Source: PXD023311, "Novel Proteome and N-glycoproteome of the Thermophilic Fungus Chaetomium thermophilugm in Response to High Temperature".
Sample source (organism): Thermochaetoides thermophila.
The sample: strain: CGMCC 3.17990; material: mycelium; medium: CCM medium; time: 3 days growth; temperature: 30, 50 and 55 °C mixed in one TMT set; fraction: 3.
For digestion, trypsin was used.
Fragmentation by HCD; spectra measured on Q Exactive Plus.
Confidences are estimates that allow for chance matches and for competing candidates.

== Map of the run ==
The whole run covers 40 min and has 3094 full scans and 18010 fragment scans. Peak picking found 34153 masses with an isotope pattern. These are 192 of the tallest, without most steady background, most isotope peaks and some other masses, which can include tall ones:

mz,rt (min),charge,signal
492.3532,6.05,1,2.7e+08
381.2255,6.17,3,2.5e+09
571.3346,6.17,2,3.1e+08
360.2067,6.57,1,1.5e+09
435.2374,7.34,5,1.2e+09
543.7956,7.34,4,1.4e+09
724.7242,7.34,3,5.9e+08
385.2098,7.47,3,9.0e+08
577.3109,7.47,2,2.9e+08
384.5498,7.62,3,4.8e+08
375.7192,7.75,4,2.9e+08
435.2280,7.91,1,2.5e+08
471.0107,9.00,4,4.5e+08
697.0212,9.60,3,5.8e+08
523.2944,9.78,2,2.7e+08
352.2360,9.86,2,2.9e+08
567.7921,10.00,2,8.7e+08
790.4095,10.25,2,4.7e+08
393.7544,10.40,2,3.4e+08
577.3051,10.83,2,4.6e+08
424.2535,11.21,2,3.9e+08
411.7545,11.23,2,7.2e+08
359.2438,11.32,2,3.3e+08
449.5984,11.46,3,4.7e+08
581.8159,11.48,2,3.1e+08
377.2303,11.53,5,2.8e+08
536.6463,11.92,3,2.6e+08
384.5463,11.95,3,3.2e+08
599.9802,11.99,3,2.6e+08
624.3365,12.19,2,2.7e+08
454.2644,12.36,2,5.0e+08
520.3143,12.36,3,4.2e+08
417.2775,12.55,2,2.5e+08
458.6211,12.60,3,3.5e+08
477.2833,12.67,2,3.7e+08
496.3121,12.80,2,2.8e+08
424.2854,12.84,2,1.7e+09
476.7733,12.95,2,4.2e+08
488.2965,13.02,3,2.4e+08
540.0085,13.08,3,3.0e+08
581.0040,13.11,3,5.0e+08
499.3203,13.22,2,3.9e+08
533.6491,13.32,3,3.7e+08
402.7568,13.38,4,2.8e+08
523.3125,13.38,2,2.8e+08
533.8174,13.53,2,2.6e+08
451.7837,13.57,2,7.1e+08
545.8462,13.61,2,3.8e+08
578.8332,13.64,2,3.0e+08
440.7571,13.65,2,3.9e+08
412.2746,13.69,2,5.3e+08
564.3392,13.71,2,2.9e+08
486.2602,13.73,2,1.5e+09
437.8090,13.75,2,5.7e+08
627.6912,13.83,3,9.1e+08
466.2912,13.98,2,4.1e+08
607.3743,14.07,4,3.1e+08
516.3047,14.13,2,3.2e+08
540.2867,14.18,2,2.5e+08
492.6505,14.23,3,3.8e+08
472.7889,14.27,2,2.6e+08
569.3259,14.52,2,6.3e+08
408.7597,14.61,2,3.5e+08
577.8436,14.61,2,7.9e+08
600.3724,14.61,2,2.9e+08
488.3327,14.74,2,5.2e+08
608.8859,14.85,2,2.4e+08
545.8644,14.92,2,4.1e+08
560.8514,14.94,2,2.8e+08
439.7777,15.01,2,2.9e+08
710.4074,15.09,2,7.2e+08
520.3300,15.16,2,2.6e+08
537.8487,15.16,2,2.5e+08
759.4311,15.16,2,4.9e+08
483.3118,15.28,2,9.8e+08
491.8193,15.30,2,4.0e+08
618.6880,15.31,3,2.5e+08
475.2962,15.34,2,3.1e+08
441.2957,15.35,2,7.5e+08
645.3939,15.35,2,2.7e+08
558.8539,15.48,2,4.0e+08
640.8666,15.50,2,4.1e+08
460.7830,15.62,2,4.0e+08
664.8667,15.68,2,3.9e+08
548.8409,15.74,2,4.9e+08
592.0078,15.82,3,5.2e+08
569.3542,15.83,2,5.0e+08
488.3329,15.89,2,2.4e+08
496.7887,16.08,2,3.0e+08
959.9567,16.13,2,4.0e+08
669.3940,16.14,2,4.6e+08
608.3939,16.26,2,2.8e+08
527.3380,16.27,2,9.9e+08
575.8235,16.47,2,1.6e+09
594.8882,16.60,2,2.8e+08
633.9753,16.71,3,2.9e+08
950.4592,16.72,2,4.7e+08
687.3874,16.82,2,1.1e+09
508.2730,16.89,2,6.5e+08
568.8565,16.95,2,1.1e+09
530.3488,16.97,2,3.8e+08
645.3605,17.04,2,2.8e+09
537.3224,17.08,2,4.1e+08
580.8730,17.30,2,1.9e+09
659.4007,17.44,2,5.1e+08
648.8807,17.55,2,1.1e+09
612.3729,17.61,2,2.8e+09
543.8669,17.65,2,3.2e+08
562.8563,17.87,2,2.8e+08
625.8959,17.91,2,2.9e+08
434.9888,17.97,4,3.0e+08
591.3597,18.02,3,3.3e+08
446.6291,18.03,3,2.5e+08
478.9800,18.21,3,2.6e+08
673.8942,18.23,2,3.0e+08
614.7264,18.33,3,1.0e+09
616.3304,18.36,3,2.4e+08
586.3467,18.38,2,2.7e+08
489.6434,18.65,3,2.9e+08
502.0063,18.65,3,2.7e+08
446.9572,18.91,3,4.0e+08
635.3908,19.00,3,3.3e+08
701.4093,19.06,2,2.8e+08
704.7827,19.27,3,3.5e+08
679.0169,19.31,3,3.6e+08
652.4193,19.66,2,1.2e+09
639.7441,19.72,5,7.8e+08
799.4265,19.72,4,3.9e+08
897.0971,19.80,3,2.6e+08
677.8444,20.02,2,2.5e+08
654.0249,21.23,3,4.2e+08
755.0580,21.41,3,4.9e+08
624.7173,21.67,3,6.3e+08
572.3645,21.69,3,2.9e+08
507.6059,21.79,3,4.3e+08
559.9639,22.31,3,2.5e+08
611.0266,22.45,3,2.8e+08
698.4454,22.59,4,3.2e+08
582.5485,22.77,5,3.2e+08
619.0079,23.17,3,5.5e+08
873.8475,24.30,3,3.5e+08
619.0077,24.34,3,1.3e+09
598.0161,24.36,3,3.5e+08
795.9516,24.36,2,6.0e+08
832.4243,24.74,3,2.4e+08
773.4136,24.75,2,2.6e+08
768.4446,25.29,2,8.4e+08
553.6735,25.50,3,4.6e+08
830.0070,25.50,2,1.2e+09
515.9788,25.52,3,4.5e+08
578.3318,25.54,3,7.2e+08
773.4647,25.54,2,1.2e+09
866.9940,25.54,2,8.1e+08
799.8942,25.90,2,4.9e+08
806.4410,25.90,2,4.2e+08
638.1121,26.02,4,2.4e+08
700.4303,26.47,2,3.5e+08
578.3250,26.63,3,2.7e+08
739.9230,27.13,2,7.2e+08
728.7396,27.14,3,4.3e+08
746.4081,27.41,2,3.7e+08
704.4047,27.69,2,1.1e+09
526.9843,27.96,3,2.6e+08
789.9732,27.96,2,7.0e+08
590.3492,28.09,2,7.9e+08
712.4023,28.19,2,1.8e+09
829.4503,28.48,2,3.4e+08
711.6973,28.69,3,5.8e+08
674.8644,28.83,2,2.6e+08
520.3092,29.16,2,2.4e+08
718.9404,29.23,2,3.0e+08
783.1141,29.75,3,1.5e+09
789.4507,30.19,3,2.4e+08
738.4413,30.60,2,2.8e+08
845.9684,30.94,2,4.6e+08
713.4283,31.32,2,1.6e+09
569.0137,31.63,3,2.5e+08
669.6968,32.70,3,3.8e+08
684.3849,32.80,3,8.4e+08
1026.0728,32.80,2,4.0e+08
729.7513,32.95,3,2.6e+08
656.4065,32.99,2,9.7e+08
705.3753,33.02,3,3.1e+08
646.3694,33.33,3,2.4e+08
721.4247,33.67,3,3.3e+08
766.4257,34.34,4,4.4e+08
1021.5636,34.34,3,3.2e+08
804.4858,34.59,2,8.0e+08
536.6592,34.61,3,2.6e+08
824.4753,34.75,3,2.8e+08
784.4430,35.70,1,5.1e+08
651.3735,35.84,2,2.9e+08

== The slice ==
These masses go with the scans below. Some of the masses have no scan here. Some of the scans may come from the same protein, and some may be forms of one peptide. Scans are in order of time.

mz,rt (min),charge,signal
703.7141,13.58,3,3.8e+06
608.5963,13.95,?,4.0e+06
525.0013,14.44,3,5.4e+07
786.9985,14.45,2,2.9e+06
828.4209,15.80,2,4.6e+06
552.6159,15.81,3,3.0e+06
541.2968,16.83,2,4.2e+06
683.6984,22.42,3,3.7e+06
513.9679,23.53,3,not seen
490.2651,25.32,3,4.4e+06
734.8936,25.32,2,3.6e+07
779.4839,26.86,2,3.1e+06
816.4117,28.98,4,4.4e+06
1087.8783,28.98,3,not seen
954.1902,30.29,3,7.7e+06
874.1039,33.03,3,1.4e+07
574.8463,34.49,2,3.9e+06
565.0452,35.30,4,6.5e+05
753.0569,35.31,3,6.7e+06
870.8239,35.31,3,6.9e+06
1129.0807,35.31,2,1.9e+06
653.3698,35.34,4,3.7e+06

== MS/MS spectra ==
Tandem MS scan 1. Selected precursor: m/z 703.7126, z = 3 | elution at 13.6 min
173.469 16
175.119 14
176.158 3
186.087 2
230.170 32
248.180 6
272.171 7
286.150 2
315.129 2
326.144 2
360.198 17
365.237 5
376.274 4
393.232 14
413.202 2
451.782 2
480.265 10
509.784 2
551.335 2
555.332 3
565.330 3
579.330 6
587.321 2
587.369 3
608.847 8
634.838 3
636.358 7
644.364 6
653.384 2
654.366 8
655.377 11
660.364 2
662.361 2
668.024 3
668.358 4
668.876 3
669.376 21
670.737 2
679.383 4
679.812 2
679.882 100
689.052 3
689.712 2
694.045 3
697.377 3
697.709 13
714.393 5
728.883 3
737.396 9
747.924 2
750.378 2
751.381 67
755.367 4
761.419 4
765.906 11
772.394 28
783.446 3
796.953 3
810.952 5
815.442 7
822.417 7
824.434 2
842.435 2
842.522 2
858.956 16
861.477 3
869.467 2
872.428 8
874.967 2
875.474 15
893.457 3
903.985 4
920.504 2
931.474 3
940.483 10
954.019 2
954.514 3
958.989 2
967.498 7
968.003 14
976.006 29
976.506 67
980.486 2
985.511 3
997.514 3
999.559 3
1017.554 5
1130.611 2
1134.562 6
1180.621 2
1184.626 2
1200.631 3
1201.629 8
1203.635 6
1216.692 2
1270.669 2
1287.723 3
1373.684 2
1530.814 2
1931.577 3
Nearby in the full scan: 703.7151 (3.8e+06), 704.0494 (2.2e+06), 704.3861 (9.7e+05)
Fragment annotation:
* 175.119 = y1+
* 186.087 = GQ internal
* 230.170 = cleaved tag
* 286.150 = y2-NH3+
* 315.129 = EGQ internal
* 360.198 = y3+
* 365.237 = a1+
* 393.232 = b1+
* 413.202 = PSVE internal
* 480.265 = b2+
* 551.335 = a3+
* 565.330 = y8++
* 579.330 = b3+
* 587.369 = AASK[TMT6plex] internal
* 608.847 = y9++
* 636.358 = b4+
* 644.364 = y10++
* 669.376 = b9++
* 679.882 = y11++
* 697.709 = parent-H2O+++
* 728.883 = y12-NH3++
* 737.396 = y12++
* 751.381 = b5+
* 755.367 = y7-NH3+
* 761.419 = b11++
* 765.906 = y13++
* 772.394 = y7+
* 810.952 = b12++
* 815.442 = y14++
* 822.417 = b6+
* 858.956 = y15++
* 875.474 = b13++
* 893.457 = b7+
* 903.985 = b14++
* 980.486 = b8+
* 1216.692 = y9+
* 1287.723 = y10+
* 1530.814 = y13+
Sequences that fit:
  [TMT6plex]-YSVGN[Deamidated]AASK[TMT6plex]PSVEGQR | secure

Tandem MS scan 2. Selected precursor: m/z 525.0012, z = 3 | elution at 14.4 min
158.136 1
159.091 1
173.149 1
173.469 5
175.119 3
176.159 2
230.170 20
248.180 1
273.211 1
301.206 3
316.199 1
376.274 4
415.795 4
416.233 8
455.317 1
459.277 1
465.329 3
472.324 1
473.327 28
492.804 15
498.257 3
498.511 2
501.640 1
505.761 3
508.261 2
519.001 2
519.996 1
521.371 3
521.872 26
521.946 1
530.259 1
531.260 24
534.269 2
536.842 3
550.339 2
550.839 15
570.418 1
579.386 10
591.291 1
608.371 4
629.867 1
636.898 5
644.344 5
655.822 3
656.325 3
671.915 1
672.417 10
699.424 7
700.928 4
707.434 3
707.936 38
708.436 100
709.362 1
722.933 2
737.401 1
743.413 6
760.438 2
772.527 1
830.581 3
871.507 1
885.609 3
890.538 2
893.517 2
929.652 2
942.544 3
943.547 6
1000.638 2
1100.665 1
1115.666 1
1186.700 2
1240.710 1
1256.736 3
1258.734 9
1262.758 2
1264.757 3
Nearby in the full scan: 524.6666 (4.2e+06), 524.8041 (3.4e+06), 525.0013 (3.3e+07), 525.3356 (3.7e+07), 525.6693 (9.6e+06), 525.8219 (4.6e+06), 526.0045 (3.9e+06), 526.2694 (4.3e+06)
Fragment annotation:
* 230.170 = cleaved tag
* 273.211 = a1+
* 301.206 = b1+
* 376.274 = y1+
* 415.795 = y3++
* 416.233 = b2+
* 455.317 = y2-H2O+
* 465.329 = y4++
* 473.327 = y2+
* 519.001 = parent-H2O+++
* 521.872 = y5++
* 531.260 = b3+
* 550.839 = b6++
* 570.418 = IVK[TMT6plex] internal
* 579.386 = y6++
* 636.898 = y7++
* 644.344 = b4+
* 743.413 = b5+
* 830.581 = y3+
* 929.652 = y4+
* 1100.665 = b6+
Sequences that fit:
  [TMT6plex]-ADDIVK[TMT6plex]PK[TMT6plex] | secure

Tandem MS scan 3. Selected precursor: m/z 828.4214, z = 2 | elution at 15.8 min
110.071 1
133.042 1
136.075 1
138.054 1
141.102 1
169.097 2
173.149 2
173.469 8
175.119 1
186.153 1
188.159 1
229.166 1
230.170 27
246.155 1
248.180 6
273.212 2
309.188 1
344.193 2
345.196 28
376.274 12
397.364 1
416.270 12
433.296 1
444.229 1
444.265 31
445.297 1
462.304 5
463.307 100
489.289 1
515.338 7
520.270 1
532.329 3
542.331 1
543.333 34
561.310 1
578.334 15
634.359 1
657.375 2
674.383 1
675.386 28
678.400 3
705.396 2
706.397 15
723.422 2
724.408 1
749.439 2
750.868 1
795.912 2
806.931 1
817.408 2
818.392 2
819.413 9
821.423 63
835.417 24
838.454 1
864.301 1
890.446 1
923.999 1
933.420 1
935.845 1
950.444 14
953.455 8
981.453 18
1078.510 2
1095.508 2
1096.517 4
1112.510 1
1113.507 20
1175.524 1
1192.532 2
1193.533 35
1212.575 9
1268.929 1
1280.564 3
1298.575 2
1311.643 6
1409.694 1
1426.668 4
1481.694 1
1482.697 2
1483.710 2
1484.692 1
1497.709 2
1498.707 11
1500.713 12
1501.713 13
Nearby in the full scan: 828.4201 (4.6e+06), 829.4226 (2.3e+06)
Fragment annotation:
* 133.042 = imm C(cam)
* 136.075 = imm Y
* 230.170 = cleaved tag
* 345.196 = b1+
* 376.274 = y1+
* 416.270 = a2+
* 444.265 = b2+
* 445.297 = y2-H2O+
* 463.307 = y2+
* 515.338 = a3+
* 543.333 = b3+
* 561.310 = y3-NH3+
* 578.334 = y3+
* 657.375 = y4-H2O+
* 675.386 = y4+
* 678.400 = a4+
* 706.397 = b4+
* 817.408 = y5-H2O+
* 818.392 = y5-NH3+
* 819.413 = parent-H2O++
* 821.423 = b5+
* 835.417 = y5+
* 933.420 = y6-NH3+
* 950.444 = y6+
* 953.455 = a6+
* 981.453 = b6+
* 1078.510 = b7+
* 1113.507 = y7+
* 1175.524 = b8-H2O+
* 1193.533 = b8+
* 1212.575 = y8+
* 1280.564 = b9+
* 1311.643 = y9+
Sequences that fit:
  [TMT6plex]-DVVYDC[Carbamidomethyl]PN[Deamidated]SK[TMT6plex] | secure

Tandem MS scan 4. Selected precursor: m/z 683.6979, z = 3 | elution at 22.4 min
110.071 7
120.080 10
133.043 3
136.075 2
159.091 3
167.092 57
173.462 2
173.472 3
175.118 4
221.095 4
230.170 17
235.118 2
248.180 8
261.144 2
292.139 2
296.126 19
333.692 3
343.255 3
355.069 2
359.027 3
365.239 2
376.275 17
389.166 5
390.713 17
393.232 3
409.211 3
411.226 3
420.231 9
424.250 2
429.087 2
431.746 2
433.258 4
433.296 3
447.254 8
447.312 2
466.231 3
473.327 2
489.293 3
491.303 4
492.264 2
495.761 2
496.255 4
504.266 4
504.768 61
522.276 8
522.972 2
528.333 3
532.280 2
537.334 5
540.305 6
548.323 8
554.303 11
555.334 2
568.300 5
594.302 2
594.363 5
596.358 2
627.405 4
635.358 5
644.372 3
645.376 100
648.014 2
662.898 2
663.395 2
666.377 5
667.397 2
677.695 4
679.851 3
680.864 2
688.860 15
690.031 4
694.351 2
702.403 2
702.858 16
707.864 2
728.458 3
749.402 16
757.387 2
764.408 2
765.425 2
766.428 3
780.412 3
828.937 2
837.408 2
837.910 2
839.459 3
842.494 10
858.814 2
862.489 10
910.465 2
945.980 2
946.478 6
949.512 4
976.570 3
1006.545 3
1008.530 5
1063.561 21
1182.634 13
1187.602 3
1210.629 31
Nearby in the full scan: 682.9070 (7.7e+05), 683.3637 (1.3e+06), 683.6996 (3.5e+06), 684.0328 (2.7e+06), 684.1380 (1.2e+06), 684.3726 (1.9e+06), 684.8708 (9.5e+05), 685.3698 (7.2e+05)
Fragment annotation:
* 110.071 = imm H
* 120.080 = imm F
* 136.075 = imm Y
* 230.170 = cleaved tag
* 292.139 = H[Carbamidomethyl]P internal
* 365.239 = a1+
* 376.275 = y1+
* 393.232 = b1+
* 411.226 = y5-H2O++
* 420.231 = y5++
* 491.303 = y2+
* 504.266 = b2-H2O+
* 522.276 = b2+
* 548.323 = y3+
* 594.302 = y9++
* 635.358 = b3+
* 645.376 = y4+
* 677.695 = parent-H2O+++
* 694.351 = b10-NH3++
* 702.858 = b10++
* 707.864 = y11++
* 749.402 = b4+
* 764.408 = y12++
* 828.937 = y13++
* 837.408 = b13++
* 837.910 = b13++ isotope
* 839.459 = y5+
* 862.489 = b5+
* 949.512 = b6+
* 1006.545 = b7+
* 1063.561 = b8+
* 1182.634 = a9+
* 1187.602 = y9+
* 1210.629 = b9+
Sequences that fit:
  [TMT6plex]-YELNISGGFH[Carbamidomethyl]PGDK[TMT6plex] | probable

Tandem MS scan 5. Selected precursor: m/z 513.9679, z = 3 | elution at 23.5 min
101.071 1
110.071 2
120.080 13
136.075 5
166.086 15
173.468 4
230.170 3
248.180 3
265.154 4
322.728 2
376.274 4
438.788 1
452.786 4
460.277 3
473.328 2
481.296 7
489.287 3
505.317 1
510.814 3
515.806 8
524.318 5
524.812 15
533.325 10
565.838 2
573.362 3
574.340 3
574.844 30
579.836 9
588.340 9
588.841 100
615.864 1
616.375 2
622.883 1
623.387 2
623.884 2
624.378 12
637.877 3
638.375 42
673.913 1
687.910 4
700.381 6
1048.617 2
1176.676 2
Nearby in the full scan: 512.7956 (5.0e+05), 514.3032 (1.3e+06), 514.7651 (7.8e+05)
Fragment annotation:
* 101.071 = imm Q
* 120.080 = imm F
* 136.075 = imm Y
* 166.086 = y1+
* 230.170 = cleaved tag
* 265.154 = y2+
* 322.728 = b2++
* 452.786 = b4++
* 481.296 = b5++
* 515.806 = b6-H2O++
* 524.812 = b6++
* 579.836 = b7-H2O++
* 588.841 = b7++
* 638.375 = b8++
* 687.910 = b9++
* 1048.617 = b6+
* 1176.676 = b7+
Sequences that fit:
  [TMT6plex]-K[TMT6plex]GPYGSQVVF | secure

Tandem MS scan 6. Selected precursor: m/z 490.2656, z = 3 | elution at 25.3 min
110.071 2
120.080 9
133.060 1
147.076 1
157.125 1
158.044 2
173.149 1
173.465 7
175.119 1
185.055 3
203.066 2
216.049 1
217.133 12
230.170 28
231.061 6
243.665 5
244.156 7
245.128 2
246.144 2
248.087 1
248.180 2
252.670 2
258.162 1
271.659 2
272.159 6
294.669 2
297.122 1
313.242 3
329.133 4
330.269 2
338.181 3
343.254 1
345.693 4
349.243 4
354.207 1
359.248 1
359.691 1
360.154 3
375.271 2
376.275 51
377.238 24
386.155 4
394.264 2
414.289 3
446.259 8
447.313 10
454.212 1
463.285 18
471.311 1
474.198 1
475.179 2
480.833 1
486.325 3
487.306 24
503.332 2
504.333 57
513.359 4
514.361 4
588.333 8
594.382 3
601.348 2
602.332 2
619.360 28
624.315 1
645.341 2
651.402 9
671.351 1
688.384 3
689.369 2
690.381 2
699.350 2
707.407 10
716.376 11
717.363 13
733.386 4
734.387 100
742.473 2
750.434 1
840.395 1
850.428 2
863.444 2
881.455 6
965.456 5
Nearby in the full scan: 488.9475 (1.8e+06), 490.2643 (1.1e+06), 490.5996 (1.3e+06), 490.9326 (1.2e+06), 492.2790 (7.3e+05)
Fragment annotation:
* 120.080 = imm F
* 203.066 = N[Deamidated]D-CO internal
* 217.133 = PF-CO internal
* 230.170 = cleaved tag
* 231.061 = N[Deamidated]D internal
* 244.156 = y2-NH3++
* 245.128 = PF internal
* 252.670 = y2++
* 349.243 = a1+
* 359.248 = y1-NH3+
* 360.154 = PFN[Deamidated] internal
* 376.275 = y1+
* 377.238 = b1+
* 463.285 = a2+
* 474.198 = NPFN[Deamidated] internal
* 475.179 = PFN[Deamidated]D internal
* 486.325 = y2-H2O+
* 487.306 = y2-NH3+
* 504.333 = y2+
* 588.333 = b3+
* 601.348 = y3-H2O+
* 602.332 = y3-NH3+
* 619.360 = y3+
* 716.376 = y4-H2O+
* 717.363 = y4-NH3+
* 734.387 = y4+
* 850.428 = b5+
* 863.444 = y5-H2O+
* 881.455 = y5+
* 965.456 = b6+
Sequences that fit:
  [TMT6plex]-FNPFN[Deamidated]DQK[TMT6plex] | secure

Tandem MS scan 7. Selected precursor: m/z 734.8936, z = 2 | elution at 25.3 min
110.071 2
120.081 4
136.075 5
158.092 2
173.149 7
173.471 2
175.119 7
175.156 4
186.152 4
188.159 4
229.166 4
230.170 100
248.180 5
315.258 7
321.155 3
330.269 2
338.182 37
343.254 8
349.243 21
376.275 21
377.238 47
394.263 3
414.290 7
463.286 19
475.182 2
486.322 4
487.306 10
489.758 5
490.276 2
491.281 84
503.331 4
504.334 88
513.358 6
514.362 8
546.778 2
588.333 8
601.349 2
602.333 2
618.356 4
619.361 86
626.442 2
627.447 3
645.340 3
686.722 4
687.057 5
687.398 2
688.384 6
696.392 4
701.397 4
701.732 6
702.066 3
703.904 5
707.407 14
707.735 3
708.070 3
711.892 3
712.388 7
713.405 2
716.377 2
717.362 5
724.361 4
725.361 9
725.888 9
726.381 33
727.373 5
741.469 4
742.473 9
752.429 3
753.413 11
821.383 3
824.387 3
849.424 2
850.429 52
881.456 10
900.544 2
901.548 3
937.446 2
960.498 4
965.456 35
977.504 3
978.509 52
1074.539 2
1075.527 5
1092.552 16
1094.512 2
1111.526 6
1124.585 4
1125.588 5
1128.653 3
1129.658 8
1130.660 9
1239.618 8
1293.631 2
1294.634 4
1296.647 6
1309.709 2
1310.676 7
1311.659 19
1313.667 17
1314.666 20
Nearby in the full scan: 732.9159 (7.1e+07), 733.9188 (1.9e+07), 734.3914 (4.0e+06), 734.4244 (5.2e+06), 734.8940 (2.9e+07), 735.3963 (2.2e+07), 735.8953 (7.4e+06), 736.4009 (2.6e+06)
Same neutral mass as scan 6, at another charge and at about the same time. Shared peaks include scan 6's b1+, b3+, b5+, b6+, y1+, y2+, y3+ and y5+.
Fragment annotation:
* 120.081 = imm F
* 230.170 = cleaved tag
* 349.243 = a1+
* 376.275 = y1+
* 377.238 = b1+
* 463.286 = a2+
* 475.182 = PFN[Deamidated]D internal
* 486.322 = y2-H2O+
* 487.306 = y2-NH3+
* 489.758 = y6++
* 491.281 = b2+
* 504.334 = y2+
* 546.778 = y7++
* 588.333 = b3+
* 601.349 = y3-H2O+
* 602.333 = y3-NH3+
* 619.361 = y3+
* 716.377 = y4-H2O+
* 717.362 = y4-NH3+
* 725.888 = parent-H2O++
* 726.381 = parent-NH3++
* 850.429 = b5+
* 881.456 = y5+
* 960.498 = y6-H2O+
* 965.456 = b6+
* 978.509 = y6+
* 1074.539 = y7-H2O+
* 1075.527 = y7-NH3+
* 1092.552 = y7+
Sequences that fit:
  [TMT6plex]-FNPFN[Deamidated]DQK[TMT6plex] | secure

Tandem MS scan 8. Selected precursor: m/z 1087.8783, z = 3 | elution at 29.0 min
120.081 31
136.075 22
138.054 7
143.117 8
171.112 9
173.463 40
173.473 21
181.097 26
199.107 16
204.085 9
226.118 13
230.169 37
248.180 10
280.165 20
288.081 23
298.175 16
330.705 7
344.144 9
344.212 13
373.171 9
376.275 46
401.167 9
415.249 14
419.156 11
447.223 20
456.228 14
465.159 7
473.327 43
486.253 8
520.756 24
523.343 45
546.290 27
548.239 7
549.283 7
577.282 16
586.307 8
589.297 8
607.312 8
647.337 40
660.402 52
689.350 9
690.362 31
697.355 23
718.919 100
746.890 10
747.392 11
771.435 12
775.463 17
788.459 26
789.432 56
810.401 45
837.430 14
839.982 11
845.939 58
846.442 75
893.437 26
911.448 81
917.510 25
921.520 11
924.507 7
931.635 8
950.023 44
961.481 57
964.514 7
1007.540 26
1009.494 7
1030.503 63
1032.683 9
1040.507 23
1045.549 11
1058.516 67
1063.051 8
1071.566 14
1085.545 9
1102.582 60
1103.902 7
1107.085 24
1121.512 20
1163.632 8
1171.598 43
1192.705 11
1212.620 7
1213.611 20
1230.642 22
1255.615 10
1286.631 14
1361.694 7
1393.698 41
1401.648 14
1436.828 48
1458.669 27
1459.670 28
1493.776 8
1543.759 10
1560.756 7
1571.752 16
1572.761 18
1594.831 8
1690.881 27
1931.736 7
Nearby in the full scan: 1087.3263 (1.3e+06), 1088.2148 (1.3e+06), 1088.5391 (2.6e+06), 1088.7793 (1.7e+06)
Fragment annotation:
* 120.081 = imm F
* 136.075 = imm Y
* 143.117 = GI-CO internal
* 171.112 = GI internal
* 181.097 = PT-H2O internal
* 199.107 = PT internal
* 230.169 = cleaved tag
* 280.165 = PTV-H2O internal
* 288.081 = N[Deamidated]DG internal
* 298.175 = PTV internal
* 330.705 = y3++
* 344.144 = LN[Deamidated]D internal
* 344.212 = b1+
* 376.275 = y1+
* 401.167 = LN[Deamidated]DG internal
* 415.249 = b2+
* 523.343 = y2+
* 546.290 = b3+
* 589.297 = PTVYQ internal
* 607.312 = y8-NH3++
* 647.337 = b4+
* 660.402 = y3+
* 697.355 = y9++
* 746.890 = y10++
* 747.392 = y10++ isotope
* 771.435 = y4-NH3+
* 788.459 = y4+
* 810.401 = b5+
* 837.430 = y12-NH3++
* 845.939 = y12++
* 846.442 = y12++ isotope
* 893.437 = b6-H2O+
* 911.448 = b6+
* 917.510 = y5+
* 1040.507 = b7-H2O+
* 1058.516 = b7+
* 1085.545 = y7-NH3+
* 1102.582 = y7+
* 1171.598 = b8+
* 1212.620 = y8-H2O+
* 1213.611 = y8-NH3+
* 1230.642 = y8+
* 1286.631 = b9+
* 1393.698 = y9+
* 1401.648 = b10+
* 1458.669 = b11+
* 1459.670 = b11+ isotope
* 1543.759 = a12+
* 1571.752 = b12+
* 1572.761 = b12+ isotope
* 1690.881 = y12+
Sequences that fit:
  [TMT6plex]-NAMTYTFLN[Deamidated]DGIPTVYQGQEQHFK[TMT6plex] | secure

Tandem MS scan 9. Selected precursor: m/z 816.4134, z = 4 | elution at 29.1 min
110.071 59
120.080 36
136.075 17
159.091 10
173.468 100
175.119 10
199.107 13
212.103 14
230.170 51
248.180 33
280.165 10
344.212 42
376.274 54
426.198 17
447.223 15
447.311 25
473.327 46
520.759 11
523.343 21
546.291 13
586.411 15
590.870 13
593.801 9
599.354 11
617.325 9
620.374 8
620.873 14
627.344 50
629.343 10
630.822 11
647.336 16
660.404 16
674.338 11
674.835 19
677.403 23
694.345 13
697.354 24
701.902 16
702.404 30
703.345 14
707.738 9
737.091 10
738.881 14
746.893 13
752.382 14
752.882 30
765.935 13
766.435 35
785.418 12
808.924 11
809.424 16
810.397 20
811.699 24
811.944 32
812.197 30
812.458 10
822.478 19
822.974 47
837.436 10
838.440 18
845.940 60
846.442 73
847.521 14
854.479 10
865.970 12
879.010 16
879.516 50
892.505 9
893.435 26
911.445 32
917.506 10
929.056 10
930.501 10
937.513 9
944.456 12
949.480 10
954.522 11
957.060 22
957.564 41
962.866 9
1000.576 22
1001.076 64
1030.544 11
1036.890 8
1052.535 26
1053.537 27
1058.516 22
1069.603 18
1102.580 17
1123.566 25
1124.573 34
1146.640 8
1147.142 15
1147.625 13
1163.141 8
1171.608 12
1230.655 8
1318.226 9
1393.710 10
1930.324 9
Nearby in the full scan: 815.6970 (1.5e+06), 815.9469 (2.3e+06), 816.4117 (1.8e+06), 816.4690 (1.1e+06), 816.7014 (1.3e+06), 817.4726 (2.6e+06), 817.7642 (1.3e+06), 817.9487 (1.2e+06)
Fragment annotation:
* 110.071 = imm H
* 120.080 = imm F
* 136.075 = imm Y
* 230.170 = cleaved tag
* 344.212 = b1+
* 376.274 = y1+
* 523.343 = y2+
* 546.291 = b3+
* 647.336 = b4+
* 660.404 = y3+
* 697.354 = y9++
* 746.893 = y10++
* 810.397 = b5+
* 837.436 = y12-NH3++
* 845.940 = y12++
* 846.442 = y12++ isotope
* 893.435 = b6-H2O+
* 911.445 = b6+
* 917.506 = y5+
* 1058.516 = b7+
* 1102.580 = y7+
* 1171.608 = b8+
* 1230.655 = y8+
* 1393.710 = y9+
Sequences that fit:
  [TMT6plex]-NAMTYTFLN[Deamidated]DGIPTVYQGQEQHFK[TMT6plex] selected as M+1 | uncertain
  [TMT6plex]-NAMTYTFLNDGIPTVYQGQEQHFK[TMT6plex] selected as M+2 | outside chance
The extra dalton could be deamidation or an isotope peak.

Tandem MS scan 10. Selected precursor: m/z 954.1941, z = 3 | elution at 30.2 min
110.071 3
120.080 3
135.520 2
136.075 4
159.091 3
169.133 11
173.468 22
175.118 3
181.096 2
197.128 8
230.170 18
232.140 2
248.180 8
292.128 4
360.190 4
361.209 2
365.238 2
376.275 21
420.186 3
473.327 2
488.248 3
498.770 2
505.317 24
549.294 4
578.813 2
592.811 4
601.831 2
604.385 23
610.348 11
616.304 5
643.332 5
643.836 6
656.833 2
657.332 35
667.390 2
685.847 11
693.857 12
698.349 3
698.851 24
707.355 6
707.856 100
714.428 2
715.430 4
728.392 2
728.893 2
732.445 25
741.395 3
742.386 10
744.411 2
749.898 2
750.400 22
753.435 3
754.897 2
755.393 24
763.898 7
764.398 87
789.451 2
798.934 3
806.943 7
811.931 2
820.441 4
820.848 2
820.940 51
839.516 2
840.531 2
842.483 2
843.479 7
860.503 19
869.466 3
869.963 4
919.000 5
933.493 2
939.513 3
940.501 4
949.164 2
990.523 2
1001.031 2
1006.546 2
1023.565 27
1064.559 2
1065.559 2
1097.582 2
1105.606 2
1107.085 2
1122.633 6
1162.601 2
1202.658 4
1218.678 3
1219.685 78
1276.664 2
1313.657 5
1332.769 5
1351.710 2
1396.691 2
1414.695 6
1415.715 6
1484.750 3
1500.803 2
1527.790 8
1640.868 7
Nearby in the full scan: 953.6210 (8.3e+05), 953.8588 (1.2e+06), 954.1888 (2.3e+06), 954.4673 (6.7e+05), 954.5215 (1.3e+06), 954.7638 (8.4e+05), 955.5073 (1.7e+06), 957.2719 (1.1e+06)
Fragment annotation: none
Sequences that fit: not identified

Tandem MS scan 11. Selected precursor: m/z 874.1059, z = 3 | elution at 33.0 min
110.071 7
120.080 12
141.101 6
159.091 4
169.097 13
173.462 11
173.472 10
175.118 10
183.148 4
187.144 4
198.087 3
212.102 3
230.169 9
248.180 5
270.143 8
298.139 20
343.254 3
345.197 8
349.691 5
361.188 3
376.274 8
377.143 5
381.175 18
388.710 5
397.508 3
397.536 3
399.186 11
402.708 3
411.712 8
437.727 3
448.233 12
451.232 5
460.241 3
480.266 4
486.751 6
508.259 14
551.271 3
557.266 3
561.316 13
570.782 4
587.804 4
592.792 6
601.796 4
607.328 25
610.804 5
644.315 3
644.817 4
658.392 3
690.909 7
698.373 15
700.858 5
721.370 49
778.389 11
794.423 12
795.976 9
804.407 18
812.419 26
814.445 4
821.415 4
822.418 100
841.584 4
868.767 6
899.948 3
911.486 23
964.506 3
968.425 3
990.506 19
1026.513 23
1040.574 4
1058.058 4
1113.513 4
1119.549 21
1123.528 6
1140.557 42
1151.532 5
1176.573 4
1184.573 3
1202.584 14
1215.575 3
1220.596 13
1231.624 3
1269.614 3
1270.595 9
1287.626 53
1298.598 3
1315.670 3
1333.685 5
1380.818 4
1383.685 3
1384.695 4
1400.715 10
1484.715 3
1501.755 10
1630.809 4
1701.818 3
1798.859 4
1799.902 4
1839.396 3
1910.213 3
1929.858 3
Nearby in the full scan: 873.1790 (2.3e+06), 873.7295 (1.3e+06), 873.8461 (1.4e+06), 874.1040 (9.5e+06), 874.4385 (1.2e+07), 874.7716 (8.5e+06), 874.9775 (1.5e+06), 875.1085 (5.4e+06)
Fragment annotation:
* 110.071 = imm H
* 120.080 = imm F
* 141.101 = PA-CO internal
* 169.097 = PA internal
* 175.118 = y1+
* 230.169 = cleaved tag
* 270.143 = TPA internal
* 298.139 = PAE internal
* 345.197 = b1+
* 349.691 = y5++
* 377.143 = FND internal
* 399.186 = TPAE internal
* 448.233 = y3+
* 480.266 = a2+
* 508.259 = b2+
* 561.316 = y4+
* 570.782 = y9++
* 607.328 = b3+
* 644.315 = y10++
* 644.817 = y10++ isotope
* 698.373 = y5+
* 700.858 = y11++
* 721.370 = b4+
* 794.423 = a5+
* 804.407 = b5-H2O+
* 812.419 = y6+
* 822.418 = b5+
* 899.948 = y15++
* 911.486 = y7+
* 990.506 = b7+
* 1026.513 = y8+
* 1119.549 = b8+
* 1123.528 = y9-NH3+
* 1140.557 = y9+
* 1202.584 = b9-H2O+
* 1220.596 = b9+
* 1269.614 = y10-H2O+
* 1270.595 = y10-NH3+
* 1287.626 = y10+
* 1315.670 = b10-H2O+
* 1333.685 = b10+
* 1383.685 = y11-NH3+
* 1384.695 = y11-NH3+ isotope
* 1400.715 = y11+
* 1501.755 = y12+
* 1630.809 = y13+
Sequences that fit:
  [TMT6plex]-DYVNTPAETLFNDVNHLC[Carbamidomethyl]LR | secure

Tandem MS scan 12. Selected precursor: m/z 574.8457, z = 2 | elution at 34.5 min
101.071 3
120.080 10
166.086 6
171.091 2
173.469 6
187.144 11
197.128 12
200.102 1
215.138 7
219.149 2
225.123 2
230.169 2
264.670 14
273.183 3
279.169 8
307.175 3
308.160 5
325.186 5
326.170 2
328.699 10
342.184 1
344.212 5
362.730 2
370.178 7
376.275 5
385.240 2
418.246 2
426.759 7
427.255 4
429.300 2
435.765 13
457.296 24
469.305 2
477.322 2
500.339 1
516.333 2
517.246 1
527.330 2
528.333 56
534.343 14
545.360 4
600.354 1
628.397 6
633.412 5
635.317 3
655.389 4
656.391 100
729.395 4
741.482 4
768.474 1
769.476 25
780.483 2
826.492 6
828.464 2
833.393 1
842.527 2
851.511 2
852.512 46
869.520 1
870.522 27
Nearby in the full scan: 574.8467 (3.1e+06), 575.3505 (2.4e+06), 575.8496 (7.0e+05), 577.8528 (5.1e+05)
Fragment annotation:
* 101.071 = imm Q
* 120.080 = imm F
* 166.086 = y1+
* 187.144 = IT-CO internal
* 197.128 = IT-H2O internal
* 200.102 = AQ internal
* 215.138 = IT internal
* 230.169 = cleaved tag
* 279.169 = y2+
* 344.212 = b1+
* 429.300 = a2+
* 457.296 = b2+
* 500.339 = a3+
* 528.333 = b3+
* 628.397 = a4+
* 656.391 = b4+
* 741.482 = a5+
* 769.476 = b5+
* 842.527 = a6+
* 852.512 = b6-H2O+
* 870.522 = b6+
Sequences that fit:
  [TMT6plex]-NLAQITIF | secure

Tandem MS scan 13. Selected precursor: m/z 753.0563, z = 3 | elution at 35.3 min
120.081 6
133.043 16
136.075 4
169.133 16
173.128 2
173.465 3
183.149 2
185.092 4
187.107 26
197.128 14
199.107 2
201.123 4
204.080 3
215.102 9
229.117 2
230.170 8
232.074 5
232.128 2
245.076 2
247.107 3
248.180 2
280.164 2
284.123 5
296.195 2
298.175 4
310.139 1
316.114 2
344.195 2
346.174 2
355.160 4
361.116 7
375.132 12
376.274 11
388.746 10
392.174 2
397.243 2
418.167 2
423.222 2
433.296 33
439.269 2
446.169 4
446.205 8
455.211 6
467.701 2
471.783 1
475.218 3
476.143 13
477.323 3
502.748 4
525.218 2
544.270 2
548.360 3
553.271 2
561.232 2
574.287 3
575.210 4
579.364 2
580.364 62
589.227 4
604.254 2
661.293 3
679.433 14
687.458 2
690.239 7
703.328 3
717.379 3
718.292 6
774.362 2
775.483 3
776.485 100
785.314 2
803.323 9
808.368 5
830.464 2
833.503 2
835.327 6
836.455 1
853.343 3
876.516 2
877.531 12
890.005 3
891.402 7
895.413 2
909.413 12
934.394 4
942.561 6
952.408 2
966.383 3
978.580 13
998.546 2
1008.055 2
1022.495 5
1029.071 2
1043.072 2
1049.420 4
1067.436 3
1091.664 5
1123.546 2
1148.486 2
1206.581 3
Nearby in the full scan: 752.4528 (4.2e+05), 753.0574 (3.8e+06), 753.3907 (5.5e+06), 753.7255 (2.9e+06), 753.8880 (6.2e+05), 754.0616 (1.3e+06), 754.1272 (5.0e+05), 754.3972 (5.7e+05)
Fragment annotation:
* 120.081 = imm F
* 133.043 = imm C(cam)
* 136.075 = imm Y
* 169.133 = PV-CO internal
* 173.128 = TV-CO internal
* 187.107 = a2+
* 197.128 = PV internal
* 199.107 = TP internal
* 201.123 = TV internal
* 204.080 = C[Carbamidomethyl]A-CO internal
* 215.102 = b2+
* 229.117 = DI internal
* 230.170 = cleaved tag
* 232.074 = C[Carbamidomethyl]A internal
* 245.076 = ED internal
* 280.164 = TPV-H2O internal
* 298.175 = TPV internal
* 316.114 = AED internal
* 344.195 = PVF internal
* 361.116 = C[Carbamidomethyl]AE internal
* 375.132 = b3+
* 376.274 = y1+
* 388.746 = y5++
* 433.296 = y2+
* 439.269 = y6++
* 446.169 = b4+
* 476.143 = C[Carbamidomethyl]AED internal
* 575.210 = b5+
* 580.364 = y3+
* 679.433 = y4+
* 690.239 = b6+
* 776.485 = y5+
* 785.314 = b7-H2O+
* 803.323 = b7+
* 877.531 = y6+
* 966.383 = b8+
* 978.580 = y7+
* 1049.420 = b9-H2O+
* 1067.436 = b9+
* 1091.664 = y8+
* 1148.486 = b10-H2O+
Sequences that fit:
  DVC[Carbamidomethyl]AEDIYTVLTTPVFGK[TMT6plex] | secure

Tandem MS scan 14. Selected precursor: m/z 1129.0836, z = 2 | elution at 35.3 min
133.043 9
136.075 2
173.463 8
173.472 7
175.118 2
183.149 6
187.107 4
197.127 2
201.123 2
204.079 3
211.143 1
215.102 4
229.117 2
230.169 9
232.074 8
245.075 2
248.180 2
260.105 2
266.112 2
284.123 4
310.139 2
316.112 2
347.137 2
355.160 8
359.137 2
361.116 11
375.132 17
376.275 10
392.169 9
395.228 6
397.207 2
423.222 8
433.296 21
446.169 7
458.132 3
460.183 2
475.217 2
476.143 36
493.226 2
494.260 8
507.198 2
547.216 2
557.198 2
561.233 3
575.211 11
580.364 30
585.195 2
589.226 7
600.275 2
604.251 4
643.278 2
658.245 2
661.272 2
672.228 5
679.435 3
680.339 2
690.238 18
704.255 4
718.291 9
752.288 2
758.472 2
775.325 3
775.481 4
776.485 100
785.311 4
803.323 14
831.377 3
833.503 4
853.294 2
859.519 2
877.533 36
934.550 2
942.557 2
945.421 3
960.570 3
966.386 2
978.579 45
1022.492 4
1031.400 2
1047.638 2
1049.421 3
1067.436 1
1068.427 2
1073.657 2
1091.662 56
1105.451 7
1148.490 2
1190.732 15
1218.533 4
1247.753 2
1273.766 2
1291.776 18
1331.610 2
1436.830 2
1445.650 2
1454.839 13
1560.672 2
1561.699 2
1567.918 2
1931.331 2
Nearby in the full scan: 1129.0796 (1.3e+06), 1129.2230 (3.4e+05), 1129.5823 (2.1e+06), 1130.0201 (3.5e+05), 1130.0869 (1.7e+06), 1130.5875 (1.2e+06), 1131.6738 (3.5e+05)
The same neutral mass as scan 13, at another charge and at about the same time. Recurring here: that scan's y1+, y2+, y3+, y4+, y5+, y6+, y7+ and y8+.
Fragment annotation:
* 133.043 = imm C(cam)
* 136.075 = imm Y
* 187.107 = a2+
* 197.127 = PV internal
* 201.123 = TV internal
* 204.079 = C[Carbamidomethyl]A-CO internal
* 215.102 = b2+
* 229.117 = DI internal
* 230.169 = cleaved tag
* 232.074 = C[Carbamidomethyl]A internal
* 245.075 = ED internal
* 260.105 = VC[Carbamidomethyl] internal
* 316.112 = AED internal
* 347.137 = a3+
* 361.116 = C[Carbamidomethyl]AE internal
* 375.132 = b3+
* 376.275 = y1+
* 433.296 = y2+
* 446.169 = b4+
* 460.183 = VC[Carbamidomethyl]AE internal
* 476.143 = C[Carbamidomethyl]AED internal
* 493.226 = DIYT internal
* 547.216 = a5+
* 557.198 = b5-H2O+
* 575.211 = b5+
* 580.364 = y3+
* 672.228 = b6-H2O+
* 679.435 = y4+
* 690.238 = b6+
* 775.325 = a7+
* 776.485 = y5+
* 785.311 = b7-H2O+
* 803.323 = b7+
* 859.519 = y6-H2O+
* 877.533 = y6+
* 960.570 = y7-H2O+
* 966.386 = b8+
* 978.579 = y7+
* 1049.421 = b9-H2O+
* 1067.436 = b9+
* 1073.657 = y8-H2O+
* 1091.662 = y8+
* 1148.490 = b10-H2O+
* 1190.732 = y9+
* 1273.766 = y10-H2O+
* 1291.776 = y10+
* 1436.830 = y11-H2O+
* 1454.839 = y11+
* 1567.918 = y12+
Sequences that fit:
  DVC[Carbamidomethyl]AEDIYTVLTTPVFGK[TMT6plex] | secure

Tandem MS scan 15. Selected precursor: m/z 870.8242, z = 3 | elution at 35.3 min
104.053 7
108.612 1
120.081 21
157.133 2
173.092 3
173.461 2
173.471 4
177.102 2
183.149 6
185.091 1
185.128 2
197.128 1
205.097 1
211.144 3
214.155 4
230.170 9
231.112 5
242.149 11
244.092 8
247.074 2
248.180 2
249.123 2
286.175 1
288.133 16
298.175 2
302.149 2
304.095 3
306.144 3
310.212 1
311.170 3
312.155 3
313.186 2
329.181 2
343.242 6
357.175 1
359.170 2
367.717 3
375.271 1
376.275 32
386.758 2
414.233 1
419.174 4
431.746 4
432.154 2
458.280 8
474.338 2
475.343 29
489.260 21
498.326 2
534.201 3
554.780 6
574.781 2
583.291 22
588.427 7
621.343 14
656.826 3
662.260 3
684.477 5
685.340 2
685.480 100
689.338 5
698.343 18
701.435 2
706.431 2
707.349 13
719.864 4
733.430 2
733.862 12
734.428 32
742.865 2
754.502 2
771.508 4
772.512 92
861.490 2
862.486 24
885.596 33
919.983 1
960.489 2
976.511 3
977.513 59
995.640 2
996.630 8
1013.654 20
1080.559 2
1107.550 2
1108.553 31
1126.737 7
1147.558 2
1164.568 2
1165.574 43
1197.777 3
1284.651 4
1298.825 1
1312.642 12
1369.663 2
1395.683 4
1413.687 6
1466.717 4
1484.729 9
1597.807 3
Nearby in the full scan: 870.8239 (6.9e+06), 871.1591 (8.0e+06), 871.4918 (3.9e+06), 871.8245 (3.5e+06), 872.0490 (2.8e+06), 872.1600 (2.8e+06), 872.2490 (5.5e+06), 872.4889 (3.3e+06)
Fragment annotation:
* 104.053 = imm M
* 120.081 = imm F
* 157.133 = AI-CO internal
* 173.092 = TA internal
* 177.102 = GF-CO internal
* 183.149 = PI-CO internal
* 185.091 = SP internal
* 185.128 = AI internal
* 205.097 = GF internal
* 211.144 = PI internal
* 214.155 = IQ-CO internal
* 230.170 = cleaved tag
* 231.112 = FT-H2O internal
* 242.149 = IQ internal
* 244.092 = QD internal
* 247.074 = DM internal
* 249.123 = FT internal
* 286.175 = TAI internal
* 288.133 = GFT-H2O internal
* 298.175 = ISP internal
* 304.095 = DMG internal
* 306.144 = GFT internal
* 310.212 = PIV internal
* 311.170 = QIS-H2O internal
* 313.186 = AIQ internal
* 329.181 = QIS internal
* 343.242 = y4++
* 357.175 = IQD internal
* 376.275 = y1+
* 386.758 = y5++
* 414.233 = TAIQ internal
* 432.154 = QDMG internal
* 458.280 = b2+
* 475.343 = y2+
* 498.326 = y7-H2O++
* 588.427 = y3+
* 621.343 = b3+
* 685.480 = y4+
* 706.431 = a4+
* 734.428 = b4+
* 754.502 = y5-H2O+
* 772.512 = y5+
* 862.486 = b5+
* 885.596 = y6+
* 960.489 = b6-NH3+
* 977.513 = b6+
* 995.640 = y7-H2O+
* 996.630 = y7-NH3+
* 1013.654 = y7+
* 1080.559 = a7+
* 1108.553 = b7+
* 1126.737 = y8+
* 1147.558 = b8-H2O+
* 1165.574 = b8+
* 1197.777 = y9+
* 1284.651 = a9+
* 1298.825 = y10+
* 1312.642 = b9+
* 1395.683 = b10-H2O+
* 1413.687 = b10+
* 1466.717 = b11-H2O+
* 1484.729 = b11+
* 1597.807 = b12+
Sequences that fit:
  [TMT6plex]-LDYIQDMGFTAIQISPIVK[TMT6plex] | secure

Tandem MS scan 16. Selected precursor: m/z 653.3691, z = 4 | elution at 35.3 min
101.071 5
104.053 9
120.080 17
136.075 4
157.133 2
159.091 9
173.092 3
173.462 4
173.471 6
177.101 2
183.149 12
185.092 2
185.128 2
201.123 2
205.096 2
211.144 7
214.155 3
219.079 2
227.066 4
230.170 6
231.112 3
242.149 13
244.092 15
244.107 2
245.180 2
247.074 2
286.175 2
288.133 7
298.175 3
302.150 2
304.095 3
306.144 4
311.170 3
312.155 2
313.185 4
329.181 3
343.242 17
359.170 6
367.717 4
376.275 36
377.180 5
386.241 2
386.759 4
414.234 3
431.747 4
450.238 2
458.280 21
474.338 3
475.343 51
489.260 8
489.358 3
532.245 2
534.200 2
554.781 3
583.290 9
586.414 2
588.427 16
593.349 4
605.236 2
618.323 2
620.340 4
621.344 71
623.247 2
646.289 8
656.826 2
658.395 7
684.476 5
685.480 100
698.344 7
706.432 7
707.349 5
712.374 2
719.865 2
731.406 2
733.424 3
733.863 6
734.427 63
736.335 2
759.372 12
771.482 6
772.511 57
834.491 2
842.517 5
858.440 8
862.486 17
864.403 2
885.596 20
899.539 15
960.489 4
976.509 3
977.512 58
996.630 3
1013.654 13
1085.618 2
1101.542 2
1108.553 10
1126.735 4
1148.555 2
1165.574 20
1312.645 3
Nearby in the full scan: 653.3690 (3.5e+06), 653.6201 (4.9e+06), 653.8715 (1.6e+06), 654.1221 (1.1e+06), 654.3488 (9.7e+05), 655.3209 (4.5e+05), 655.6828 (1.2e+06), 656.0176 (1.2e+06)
The same neutral mass as scan 15, in a different charge state and at about the same time. Shared peaks include that scan's y3+, y4+, y4++, y5+, y5++, y6+, y7+ and y8+.
Fragment annotation:
* 101.071 = imm Q
* 104.053 = imm M
* 120.080 = imm F
* 136.075 = imm Y
* 157.133 = AI-CO internal
* 173.092 = TA internal
* 177.101 = GF-CO internal
* 183.149 = PI-CO internal
* 185.092 = SP internal
* 185.128 = AI internal
* 201.123 = IS internal
* 205.096 = GF internal
* 211.144 = PI internal
* 214.155 = IQ-CO internal
* 219.079 = DM-CO internal
* 230.170 = cleaved tag
* 242.149 = IQ internal
* 244.092 = QD internal
* 247.074 = DM internal
* 286.175 = TAI internal
* 288.133 = GFT-H2O internal
* 298.175 = ISP internal
* 304.095 = DMG internal
* 306.144 = GFT internal
* 311.170 = QIS-H2O internal
* 313.185 = AIQ internal
* 329.181 = QIS internal
* 343.242 = y4++
* 376.275 = y1+
* 377.180 = GFTA internal
* 386.759 = y5++
* 414.234 = TAIQ internal
* 458.280 = b2+
* 475.343 = y2+
* 588.427 = y3+
* 593.349 = a3+
* 621.344 = b3+
* 685.480 = y4+
* 706.432 = a4+
* 734.427 = b4+
* 772.511 = y5+
* 834.491 = a5+
* 862.486 = b5+
* 885.596 = y6+
* 960.489 = b6-NH3+
* 977.512 = b6+
* 996.630 = y7-NH3+
* 1013.654 = y7+
* 1108.553 = b7+
* 1126.735 = y8+
* 1148.555 = b8-NH3+
* 1165.574 = b8+
* 1312.645 = b9+
Sequences that fit:
  [TMT6plex]-LDYIQDMGFTAIQISPIVK[TMT6plex] | secure

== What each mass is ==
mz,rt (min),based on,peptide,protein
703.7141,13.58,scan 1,[TMT6plex]-YSVGN[Deamidated]AASK[TMT6plex]PSVEGQR,Multiprotein-bridging factor 1 (G0SDD5)
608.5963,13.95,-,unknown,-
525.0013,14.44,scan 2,[TMT6plex]-ADDIVK[TMT6plex]PK[TMT6plex],Multiprotein-bridging factor 1 (G0SDD5)
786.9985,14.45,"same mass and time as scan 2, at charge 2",[TMT6plex]-ADDIVK[TMT6plex]PK[TMT6plex],Multiprotein-bridging factor 1 (G0SDD5)
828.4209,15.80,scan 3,[TMT6plex]-DVVYDC[Carbamidomethyl]PN[Deamidated]SK[TMT6plex],Uncharacterized protein (G0SCR1)
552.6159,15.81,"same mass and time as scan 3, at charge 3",[TMT6plex]-DVVYDC[Carbamidomethyl]PN[Deamidated]SK[TMT6plex],Uncharacterized protein (G0SCR1)
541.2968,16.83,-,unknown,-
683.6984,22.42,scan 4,[TMT6plex]-YELNISGGFH[Carbamidomethyl]PGDK[TMT6plex],alpha-amylase (G0S3D9)
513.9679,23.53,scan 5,[TMT6plex]-K[TMT6plex]GPYGSQVVF,alpha-amylase (G0S3D9)
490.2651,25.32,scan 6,[TMT6plex]-FNPFN[Deamidated]DQK[TMT6plex],alpha-amylase (G0S3D9)
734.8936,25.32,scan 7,[TMT6plex]-FNPFN[Deamidated]DQK[TMT6plex],alpha-amylase (G0S3D9)
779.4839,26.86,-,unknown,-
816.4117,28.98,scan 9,[TMT6plex]-NAMTYTFLN[Deamidated]DGIPTVYQGQEQHFK[TMT6plex] selected as M+1 (uncertain),alpha-amylase (G0S3D9)
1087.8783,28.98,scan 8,[TMT6plex]-NAMTYTFLN[Deamidated]DGIPTVYQGQEQHFK[TMT6plex],alpha-amylase (G0S3D9)
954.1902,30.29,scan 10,unknown,-
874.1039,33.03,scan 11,[TMT6plex]-DYVNTPAETLFNDVNHLC[Carbamidomethyl]LR,alpha-amylase (G0S3D9)
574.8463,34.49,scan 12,[TMT6plex]-NLAQITIF,Uncharacterized protein (G0SCR1)
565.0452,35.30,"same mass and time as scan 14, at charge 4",DVC[Carbamidomethyl]AEDIYTVLTTPVFGK[TMT6plex],Uncharacterized protein (G0SCR1)
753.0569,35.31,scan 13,DVC[Carbamidomethyl]AEDIYTVLTTPVFGK[TMT6plex],Uncharacterized protein (G0SCR1)
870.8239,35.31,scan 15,[TMT6plex]-LDYIQDMGFTAIQISPIVK[TMT6plex],alpha-amylase (G0S3D9)
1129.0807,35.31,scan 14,DVC[Carbamidomethyl]AEDIYTVLTTPVFGK[TMT6plex],Uncharacterized protein (G0SCR1)
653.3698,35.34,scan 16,[TMT6plex]-LDYIQDMGFTAIQISPIVK[TMT6plex],alpha-amylase (G0S3D9)

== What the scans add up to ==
- Scans 1 and 2: 2 peptides of Multiprotein-bridging factor 1 (CTHT_0051400, G0SDD5, Chaetomium thermophilum). These scans cover residues 49-64 and 71-78 of its 162 residues.
- Scans 3, 12, 13 and 14: 3 peptides of Uncharacterized protein (CTHT_0058120, G0SCR1, Chaetomium thermophilum). These scans cover residues 181-208 and 258-265 of its 594 residues.
- Scans 4, 5, 6, 7, 8, 9, 11, 15 and 16: 6 peptides of alpha-amylase (CTHT_0020660, G0S3D9, Chaetomium thermophilum). These scans cover residues 69-87, 160-167, 336-359, 401-430 and 442-455 of its 533 residues.